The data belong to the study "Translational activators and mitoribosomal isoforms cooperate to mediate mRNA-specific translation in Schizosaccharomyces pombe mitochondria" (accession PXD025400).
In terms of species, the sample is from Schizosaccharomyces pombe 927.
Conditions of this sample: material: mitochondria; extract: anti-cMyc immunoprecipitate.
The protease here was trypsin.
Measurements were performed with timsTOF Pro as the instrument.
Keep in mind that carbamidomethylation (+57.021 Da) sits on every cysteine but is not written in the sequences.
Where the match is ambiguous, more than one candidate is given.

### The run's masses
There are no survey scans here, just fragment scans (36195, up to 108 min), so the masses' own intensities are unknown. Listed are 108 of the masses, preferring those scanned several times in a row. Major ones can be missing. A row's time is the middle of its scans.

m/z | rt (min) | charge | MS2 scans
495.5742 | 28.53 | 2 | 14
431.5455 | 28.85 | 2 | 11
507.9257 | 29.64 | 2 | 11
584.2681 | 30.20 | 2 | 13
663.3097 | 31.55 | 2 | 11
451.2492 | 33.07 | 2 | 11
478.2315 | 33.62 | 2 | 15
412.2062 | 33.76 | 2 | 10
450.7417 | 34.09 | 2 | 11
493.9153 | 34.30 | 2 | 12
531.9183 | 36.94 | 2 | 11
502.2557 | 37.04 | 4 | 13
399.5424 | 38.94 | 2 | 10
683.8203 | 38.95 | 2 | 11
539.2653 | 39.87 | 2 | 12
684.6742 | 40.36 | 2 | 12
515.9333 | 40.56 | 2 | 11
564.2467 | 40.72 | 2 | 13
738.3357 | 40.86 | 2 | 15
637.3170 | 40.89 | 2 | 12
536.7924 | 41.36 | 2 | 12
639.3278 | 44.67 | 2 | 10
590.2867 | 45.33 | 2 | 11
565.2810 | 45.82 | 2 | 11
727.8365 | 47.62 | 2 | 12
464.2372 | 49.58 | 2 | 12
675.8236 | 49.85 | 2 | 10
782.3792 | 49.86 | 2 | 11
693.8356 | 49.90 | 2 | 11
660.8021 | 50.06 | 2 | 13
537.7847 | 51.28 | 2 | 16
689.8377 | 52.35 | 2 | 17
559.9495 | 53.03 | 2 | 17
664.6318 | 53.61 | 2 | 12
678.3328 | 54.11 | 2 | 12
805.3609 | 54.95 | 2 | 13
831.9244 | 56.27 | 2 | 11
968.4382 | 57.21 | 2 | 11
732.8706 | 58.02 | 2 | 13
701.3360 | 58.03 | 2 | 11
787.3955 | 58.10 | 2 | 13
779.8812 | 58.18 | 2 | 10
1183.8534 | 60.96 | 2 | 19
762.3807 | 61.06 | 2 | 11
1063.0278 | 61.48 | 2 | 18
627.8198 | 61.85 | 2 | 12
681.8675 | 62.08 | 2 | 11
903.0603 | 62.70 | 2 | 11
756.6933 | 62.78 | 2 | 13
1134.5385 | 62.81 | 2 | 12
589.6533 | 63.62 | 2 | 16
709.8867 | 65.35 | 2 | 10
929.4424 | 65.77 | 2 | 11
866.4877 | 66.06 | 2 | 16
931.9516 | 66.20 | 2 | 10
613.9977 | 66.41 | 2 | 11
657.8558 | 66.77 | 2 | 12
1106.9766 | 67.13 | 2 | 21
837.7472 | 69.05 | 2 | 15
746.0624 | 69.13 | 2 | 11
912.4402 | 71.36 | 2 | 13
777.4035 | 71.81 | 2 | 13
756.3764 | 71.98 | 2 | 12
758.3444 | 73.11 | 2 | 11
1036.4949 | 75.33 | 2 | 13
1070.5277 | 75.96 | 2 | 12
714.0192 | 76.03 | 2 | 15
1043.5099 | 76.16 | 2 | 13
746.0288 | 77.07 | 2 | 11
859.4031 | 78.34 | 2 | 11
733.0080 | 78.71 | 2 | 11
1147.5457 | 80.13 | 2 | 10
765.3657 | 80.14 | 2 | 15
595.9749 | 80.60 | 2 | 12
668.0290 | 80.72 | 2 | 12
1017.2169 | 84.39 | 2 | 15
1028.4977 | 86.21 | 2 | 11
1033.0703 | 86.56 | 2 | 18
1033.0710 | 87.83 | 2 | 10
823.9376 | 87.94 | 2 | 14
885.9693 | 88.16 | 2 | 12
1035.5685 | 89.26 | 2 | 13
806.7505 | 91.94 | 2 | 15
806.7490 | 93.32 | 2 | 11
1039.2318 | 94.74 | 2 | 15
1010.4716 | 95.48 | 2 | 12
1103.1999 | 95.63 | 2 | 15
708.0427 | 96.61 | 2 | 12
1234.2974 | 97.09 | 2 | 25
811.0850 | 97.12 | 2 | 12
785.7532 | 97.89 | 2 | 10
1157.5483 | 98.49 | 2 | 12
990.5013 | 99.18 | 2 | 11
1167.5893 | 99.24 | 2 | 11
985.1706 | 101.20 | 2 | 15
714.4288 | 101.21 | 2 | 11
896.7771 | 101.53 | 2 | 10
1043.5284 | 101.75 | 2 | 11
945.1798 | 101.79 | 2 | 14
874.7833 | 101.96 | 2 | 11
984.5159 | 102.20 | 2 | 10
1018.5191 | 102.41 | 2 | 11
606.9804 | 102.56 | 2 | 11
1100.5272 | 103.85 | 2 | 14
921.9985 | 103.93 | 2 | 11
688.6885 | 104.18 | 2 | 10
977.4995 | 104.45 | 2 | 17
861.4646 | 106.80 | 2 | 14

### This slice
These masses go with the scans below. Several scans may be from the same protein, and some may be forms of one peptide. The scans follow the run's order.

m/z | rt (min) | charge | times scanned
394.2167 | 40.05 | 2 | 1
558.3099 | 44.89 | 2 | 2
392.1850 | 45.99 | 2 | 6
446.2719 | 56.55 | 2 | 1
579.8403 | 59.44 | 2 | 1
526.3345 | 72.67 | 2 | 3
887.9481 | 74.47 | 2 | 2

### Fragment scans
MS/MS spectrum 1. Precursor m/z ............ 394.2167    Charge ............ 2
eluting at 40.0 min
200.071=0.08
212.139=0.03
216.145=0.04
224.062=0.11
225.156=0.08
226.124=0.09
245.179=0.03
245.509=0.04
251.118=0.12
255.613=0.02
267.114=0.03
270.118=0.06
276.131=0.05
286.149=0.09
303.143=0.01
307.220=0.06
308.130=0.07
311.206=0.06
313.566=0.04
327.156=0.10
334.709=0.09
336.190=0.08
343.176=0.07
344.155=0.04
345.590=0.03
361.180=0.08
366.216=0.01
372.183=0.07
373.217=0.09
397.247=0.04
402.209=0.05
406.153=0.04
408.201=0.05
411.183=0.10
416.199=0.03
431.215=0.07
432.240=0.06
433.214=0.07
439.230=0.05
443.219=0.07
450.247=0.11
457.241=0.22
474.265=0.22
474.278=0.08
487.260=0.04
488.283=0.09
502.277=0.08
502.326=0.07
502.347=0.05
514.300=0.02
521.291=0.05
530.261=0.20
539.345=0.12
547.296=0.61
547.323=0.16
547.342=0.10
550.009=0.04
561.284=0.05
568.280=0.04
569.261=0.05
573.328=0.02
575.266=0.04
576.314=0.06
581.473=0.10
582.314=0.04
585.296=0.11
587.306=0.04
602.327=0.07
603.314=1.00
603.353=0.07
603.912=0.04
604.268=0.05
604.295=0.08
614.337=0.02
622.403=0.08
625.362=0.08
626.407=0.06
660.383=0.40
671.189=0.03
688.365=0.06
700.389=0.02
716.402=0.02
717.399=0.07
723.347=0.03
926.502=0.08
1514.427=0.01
Top hit: AIELGER
Chance of being right: 0.85
Close rivals: something unlisted, 0.15
Protein: Uncharacterized rhomboid protein C19B12.06c (SPAC19B12.06c, Q9P375)
Annotation: y3 (361.18) | y4 (474.27) | y5 (603.31) | y6 (716.40) | y2-H2O (286.15) | y3-H2O (343.18) | y3-NH3 (344.16) | y4-NH3 (457.24) | y5-H2O (585.30)

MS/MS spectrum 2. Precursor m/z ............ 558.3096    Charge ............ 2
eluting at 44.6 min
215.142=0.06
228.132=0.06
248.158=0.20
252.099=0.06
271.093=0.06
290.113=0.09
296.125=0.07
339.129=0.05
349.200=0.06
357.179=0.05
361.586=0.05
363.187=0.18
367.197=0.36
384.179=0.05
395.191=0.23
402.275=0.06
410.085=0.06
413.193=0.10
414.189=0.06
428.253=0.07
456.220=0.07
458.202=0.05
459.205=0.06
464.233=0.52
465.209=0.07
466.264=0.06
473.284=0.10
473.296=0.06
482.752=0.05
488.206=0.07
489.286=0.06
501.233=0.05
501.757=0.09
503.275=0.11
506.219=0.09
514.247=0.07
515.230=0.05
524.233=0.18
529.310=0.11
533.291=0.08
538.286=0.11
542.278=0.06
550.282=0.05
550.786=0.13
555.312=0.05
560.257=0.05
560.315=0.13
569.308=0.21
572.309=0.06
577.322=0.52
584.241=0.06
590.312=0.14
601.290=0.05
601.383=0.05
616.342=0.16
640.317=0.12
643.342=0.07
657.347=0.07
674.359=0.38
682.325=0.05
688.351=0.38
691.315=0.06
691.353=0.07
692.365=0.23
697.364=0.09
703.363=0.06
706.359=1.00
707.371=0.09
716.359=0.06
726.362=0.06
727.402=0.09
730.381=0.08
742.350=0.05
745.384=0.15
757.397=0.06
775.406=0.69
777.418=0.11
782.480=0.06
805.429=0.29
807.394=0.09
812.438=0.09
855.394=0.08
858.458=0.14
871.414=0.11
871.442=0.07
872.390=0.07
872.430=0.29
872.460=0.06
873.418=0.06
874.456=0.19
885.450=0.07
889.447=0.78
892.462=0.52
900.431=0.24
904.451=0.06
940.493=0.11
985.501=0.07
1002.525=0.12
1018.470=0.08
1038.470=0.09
Top hit: LLNTNSANLR
Chance of being right: 0.99
Protein: Uncharacterized protein C1840.08c (SPCC1840.08c, O74481)
Annotation: y4 (473.28) | y5 (560.32) | y6 (674.36) | y7 (775.41) | y8 (889.45) | y9 (1002.53) | b6 (643.34) | y7-H2O (757.40) | y8-H2O (871.44) | y8-NH3 (872.43) | y9-NH3 (985.50)

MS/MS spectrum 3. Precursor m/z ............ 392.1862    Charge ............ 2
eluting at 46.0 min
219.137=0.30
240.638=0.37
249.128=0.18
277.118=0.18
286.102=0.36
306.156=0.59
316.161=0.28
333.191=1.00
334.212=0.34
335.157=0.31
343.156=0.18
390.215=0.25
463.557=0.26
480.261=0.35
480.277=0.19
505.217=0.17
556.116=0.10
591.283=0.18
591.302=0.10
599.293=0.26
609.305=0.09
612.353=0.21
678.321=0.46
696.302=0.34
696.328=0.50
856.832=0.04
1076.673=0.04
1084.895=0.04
Top hit: SSEFSAR
Chance of being right: 0.99
Protein: DNA mismatch repair protein msh2 (msh2, O74773)
Annotation: y3 (333.19) | y4 (480.26) | y5 (609.31) | y6 (696.33) | y3-NH3 (316.16) | y5-H2O (591.28) | y6-H2O (678.32) | b3-H2O (286.10) | internal-EF (277.12)

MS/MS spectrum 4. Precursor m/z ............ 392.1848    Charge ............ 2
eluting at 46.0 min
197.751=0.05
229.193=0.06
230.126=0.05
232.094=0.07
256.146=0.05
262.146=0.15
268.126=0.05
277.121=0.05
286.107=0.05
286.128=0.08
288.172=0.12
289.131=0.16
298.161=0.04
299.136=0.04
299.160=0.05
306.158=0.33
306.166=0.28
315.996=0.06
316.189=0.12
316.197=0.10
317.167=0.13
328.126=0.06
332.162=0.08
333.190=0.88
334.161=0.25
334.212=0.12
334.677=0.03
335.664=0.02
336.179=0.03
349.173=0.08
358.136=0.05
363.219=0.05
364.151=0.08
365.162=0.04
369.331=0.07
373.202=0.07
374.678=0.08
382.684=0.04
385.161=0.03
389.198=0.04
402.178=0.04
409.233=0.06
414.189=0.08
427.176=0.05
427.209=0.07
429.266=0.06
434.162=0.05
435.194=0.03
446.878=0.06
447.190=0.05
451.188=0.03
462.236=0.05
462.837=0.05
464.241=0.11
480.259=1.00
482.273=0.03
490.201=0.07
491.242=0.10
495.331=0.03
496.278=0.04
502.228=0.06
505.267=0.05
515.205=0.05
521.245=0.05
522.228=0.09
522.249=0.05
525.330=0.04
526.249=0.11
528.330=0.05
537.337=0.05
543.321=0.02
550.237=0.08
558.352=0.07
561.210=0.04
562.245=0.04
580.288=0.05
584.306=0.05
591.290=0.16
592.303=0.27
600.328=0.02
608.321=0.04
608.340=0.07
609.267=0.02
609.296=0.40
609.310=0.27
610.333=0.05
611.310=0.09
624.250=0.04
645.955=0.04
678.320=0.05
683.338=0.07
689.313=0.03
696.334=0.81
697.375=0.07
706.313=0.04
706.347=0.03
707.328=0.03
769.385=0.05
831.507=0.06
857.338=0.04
The same precursor as scan 3 and at about the same time. Recurring here: scan 3's y3, y4, y5 and y6.
Top hit: SSEFSAR
Chance of being right: 0.95
Protein: DNA mismatch repair protein msh2 (msh2, O74773)
Annotation: y3 (333.19) | y4 (480.26) | y5 (609.30) | y6 (696.33) | b4 (451.19) | y5-H2O (591.29) | y6-H2O (678.32) | b3-H2O (286.11) | internal-SEF (364.15)

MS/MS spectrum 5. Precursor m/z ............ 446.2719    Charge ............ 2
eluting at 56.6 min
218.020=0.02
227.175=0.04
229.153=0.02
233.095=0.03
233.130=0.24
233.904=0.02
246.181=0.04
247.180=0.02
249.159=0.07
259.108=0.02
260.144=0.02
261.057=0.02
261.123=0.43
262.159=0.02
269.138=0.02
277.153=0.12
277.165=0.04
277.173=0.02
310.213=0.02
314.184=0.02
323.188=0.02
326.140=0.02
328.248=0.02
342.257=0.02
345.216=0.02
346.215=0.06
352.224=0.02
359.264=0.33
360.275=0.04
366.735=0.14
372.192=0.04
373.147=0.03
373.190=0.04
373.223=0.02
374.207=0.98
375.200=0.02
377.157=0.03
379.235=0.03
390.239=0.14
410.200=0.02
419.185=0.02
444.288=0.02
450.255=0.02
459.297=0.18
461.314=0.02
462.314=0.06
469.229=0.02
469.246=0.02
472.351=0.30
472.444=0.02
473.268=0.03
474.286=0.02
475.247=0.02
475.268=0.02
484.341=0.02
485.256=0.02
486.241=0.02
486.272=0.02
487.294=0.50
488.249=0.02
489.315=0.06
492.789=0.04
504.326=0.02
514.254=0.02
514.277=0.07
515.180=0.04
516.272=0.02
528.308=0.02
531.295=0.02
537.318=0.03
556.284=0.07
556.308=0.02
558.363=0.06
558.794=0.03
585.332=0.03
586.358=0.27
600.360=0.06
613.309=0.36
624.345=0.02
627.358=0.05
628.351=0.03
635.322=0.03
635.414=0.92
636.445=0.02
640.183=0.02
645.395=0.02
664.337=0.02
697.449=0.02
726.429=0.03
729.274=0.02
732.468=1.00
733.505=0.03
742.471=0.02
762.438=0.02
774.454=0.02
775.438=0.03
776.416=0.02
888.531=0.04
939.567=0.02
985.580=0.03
Top hit: GTPYILVK via the M+1 peak
Chance of being right: 0.40
Close rivals: something unlisted, 0.60
Protein: UPF0591 membrane protein C15E1.02c (SPAC15E1.02c, Q9UTI9), if the peptide is right
Annotation: y2 (246.18) | y3 (359.26) | y4 (472.35) | y5 (635.41) | y6 (732.47) | y6++ (366.74) | b4 (419.19) | y2-NH3 (229.15) | b6-H2O (627.36) | b7-H2O (726.43) | internal-PYI (374.21) | internal-YIL (390.24) | internal-PYIL (487.29) | internal-PYILV (586.36)

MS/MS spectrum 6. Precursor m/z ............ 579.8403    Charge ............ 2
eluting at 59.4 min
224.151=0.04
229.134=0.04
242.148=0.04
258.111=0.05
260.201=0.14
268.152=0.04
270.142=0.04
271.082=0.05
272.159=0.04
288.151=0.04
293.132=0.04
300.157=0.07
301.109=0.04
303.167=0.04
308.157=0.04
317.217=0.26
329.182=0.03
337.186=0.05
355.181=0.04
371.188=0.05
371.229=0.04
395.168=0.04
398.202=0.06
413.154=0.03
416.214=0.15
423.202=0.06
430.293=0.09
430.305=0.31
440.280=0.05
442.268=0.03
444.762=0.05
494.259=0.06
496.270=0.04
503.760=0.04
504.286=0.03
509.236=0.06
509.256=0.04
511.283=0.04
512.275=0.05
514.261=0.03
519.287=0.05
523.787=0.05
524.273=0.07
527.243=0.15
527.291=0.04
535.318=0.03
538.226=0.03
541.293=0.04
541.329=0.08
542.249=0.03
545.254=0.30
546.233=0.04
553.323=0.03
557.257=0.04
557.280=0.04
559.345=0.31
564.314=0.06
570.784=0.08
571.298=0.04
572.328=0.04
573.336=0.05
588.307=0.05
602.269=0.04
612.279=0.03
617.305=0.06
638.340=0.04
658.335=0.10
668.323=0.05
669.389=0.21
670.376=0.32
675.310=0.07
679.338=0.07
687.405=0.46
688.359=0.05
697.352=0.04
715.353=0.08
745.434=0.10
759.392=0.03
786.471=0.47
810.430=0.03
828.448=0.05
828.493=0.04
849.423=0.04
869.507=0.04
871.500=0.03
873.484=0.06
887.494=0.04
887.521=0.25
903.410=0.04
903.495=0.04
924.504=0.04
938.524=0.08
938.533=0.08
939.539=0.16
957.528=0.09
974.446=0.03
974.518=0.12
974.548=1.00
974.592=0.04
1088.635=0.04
Top hit: AISTVQEIGLK
Chance of being right: 0.99
Protein: Uncharacterized protein C1840.08c (SPCC1840.08c, O74481)
Annotation: y2 (260.20) | y3 (317.22) | y4 (430.31) | y5 (559.35) | y6 (687.41) | y7 (786.47) | y8 (887.52) | y9 (974.55) | b3 (272.16) | y5-H2O (541.33) | y6-H2O (669.39) | y6-NH3 (670.38) | y8-H2O (869.51) | y9-NH3 (957.53) | y10-H2O++ (535.32) | internal-QE (258.11) | internal-EIG (300.16) | internal-TVQ (329.18) | internal-STVQ (416.21)

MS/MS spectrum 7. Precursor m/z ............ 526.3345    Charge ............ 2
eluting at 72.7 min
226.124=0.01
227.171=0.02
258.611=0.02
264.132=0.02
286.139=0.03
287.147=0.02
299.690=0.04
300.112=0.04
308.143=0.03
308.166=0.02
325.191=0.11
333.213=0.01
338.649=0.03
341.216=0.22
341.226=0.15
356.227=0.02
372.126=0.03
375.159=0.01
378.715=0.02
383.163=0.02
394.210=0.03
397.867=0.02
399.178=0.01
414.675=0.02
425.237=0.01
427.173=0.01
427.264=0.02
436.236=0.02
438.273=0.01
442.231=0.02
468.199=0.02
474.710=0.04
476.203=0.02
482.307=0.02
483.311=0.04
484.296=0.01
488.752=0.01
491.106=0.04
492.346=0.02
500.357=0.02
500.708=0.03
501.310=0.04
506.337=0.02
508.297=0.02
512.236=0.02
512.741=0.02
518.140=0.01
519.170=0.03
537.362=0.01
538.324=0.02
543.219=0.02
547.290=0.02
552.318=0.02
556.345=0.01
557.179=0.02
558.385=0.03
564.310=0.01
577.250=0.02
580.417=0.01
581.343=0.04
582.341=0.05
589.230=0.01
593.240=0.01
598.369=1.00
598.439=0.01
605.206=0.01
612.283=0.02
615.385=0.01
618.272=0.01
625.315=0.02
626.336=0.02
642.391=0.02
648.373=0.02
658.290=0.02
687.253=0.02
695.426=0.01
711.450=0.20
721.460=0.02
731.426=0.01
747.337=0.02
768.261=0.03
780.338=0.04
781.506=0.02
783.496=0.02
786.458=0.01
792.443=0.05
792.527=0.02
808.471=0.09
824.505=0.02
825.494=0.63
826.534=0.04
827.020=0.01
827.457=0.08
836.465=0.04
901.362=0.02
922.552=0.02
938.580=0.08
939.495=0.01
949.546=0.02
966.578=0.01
Top hit: LLNLPQVVR
Chance of being right: 0.99
Protein: Uncharacterized rhomboid protein C19B12.06c (SPAC19B12.06c, Q9P375)
Annotation: y4 (501.31) | y5 (598.37) | y5++ (299.69) | y6 (711.45) | y6++ (356.23) | y7 (825.49) | y8 (938.58) | b2 (227.17) | b3 (341.22) | y4-NH3 (484.30) | y5-NH3 (581.34) | y7-NH3 (808.47) | internal-LNLP (438.27)

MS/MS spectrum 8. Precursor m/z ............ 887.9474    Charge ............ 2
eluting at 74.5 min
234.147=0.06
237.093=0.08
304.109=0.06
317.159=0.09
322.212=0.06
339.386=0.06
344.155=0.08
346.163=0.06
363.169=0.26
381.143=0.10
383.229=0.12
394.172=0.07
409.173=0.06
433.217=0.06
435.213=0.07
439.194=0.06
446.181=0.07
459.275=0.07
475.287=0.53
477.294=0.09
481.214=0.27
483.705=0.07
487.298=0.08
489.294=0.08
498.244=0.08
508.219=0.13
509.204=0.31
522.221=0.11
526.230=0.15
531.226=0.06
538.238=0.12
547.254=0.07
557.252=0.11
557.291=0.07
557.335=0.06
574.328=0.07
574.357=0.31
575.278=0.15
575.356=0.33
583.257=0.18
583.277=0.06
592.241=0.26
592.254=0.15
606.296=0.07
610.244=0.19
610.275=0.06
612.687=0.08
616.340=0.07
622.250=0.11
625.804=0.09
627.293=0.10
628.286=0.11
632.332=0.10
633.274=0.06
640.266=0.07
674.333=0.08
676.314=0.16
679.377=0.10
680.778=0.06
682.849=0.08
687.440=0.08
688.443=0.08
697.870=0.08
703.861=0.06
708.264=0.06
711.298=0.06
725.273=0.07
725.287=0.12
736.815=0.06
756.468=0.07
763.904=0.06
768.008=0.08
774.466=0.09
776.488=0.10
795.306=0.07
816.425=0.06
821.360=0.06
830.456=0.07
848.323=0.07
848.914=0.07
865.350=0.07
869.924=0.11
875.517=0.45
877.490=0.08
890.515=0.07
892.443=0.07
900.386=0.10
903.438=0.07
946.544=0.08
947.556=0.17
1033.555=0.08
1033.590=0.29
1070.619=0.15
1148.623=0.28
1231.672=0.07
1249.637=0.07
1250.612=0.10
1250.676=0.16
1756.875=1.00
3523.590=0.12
Top hit: QSFYTDSATSIVQLSK
Chance of being right: 0.99
Protein: Uncharacterized protein C1840.08c (SPCC1840.08c, O74481)
Annotation: y2 (234.15) | y4 (475.29) | y5 (574.36) | y6 (687.44) | y7 (774.47) | y8 (875.52) | y9 (946.54) | y10 (1033.59) | y11 (1148.62) | b3 (363.17) | b4 (526.23) | b8 (900.39) | y5-NH3 (557.34) | y7-H2O (756.47) | y12-H2O (1231.67) | y12-H2O++ (616.34) | y13-H2O++ (697.87) | b4-H2O (508.22) | b4-NH3 (509.20) | b5-NH3 (610.24) | b6-NH3 (725.27)

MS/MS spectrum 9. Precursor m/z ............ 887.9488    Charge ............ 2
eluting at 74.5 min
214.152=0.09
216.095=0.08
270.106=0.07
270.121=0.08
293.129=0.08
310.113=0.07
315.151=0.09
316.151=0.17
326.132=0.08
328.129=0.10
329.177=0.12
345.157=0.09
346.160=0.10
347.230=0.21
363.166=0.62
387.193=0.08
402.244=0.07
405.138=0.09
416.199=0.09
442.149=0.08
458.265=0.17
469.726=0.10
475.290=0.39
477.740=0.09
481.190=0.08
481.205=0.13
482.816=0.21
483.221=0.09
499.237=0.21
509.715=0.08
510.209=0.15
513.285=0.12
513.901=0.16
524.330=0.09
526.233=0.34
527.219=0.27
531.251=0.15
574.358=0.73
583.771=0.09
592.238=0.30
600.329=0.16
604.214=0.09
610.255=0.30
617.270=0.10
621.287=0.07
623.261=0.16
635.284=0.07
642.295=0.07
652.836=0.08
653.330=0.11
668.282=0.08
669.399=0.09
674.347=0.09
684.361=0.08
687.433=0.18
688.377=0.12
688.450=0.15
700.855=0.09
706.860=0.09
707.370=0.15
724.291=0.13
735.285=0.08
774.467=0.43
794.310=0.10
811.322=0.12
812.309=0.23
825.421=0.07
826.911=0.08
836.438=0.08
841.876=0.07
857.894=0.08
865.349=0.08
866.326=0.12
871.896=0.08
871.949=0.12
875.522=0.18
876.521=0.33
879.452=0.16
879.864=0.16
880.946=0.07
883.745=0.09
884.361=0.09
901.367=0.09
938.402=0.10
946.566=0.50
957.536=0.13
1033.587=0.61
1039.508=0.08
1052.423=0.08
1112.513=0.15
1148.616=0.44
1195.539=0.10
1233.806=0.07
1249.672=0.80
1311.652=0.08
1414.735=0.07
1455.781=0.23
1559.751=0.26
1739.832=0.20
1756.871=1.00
The same precursor as scan 8 and at about the same time. The peaks in common include scan 8's b4, y4, y5, y6, y7, y8, y10 and y11.
Top hit: QSFYTDSATSIVQLSK
Chance of being right: 0.99
Protein: Uncharacterized protein C1840.08c (SPCC1840.08c, O74481)
Annotation: y3 (347.23) | y4 (475.29) | y5 (574.36) | y6 (687.43) | y7 (774.47) | y8 (875.52) | y9 (946.57) | y10 (1033.59) | y11 (1148.62) | y12 (1249.67) | y13++ (706.86) | b2 (216.10) | b3 (363.17) | b4 (526.23) | y4-NH3 (458.27) | b3-H2O (345.16) | b5-NH3 (610.26) | b6-H2O (724.29) | b7-H2O (811.32) | b7-NH3 (812.31)

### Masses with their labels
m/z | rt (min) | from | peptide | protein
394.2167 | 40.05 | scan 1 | AIELGER | SPAC19B12.06c
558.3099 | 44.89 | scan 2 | LLNTNSANLR | SPCC1840.08c
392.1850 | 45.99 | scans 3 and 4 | SSEFSAR | msh2
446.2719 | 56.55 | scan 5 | GTPYILVK via the M+1 peak (only a guess) | SPAC15E1.02c, if the peptide is right
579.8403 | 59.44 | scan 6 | AISTVQEIGLK | SPCC1840.08c
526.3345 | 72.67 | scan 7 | LLNLPQVVR | SPAC19B12.06c
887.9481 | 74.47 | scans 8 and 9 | QSFYTDSATSIVQLSK | SPCC1840.08c

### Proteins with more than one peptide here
- Scans 1 and 7: 2 peptides of Uncharacterized rhomboid protein C19B12.06c (SPAC19B12.06c, Q9P375). These scans cover residues 2-8 and 157-165 of its 258 residues.
- Scans 2, 6, 8 and 9: 3 peptides of Uncharacterized protein C1840.08c (SPCC1840.08c, O74481). These scans cover residues 84-93, 133-148 and 358-368 of its 561 residues.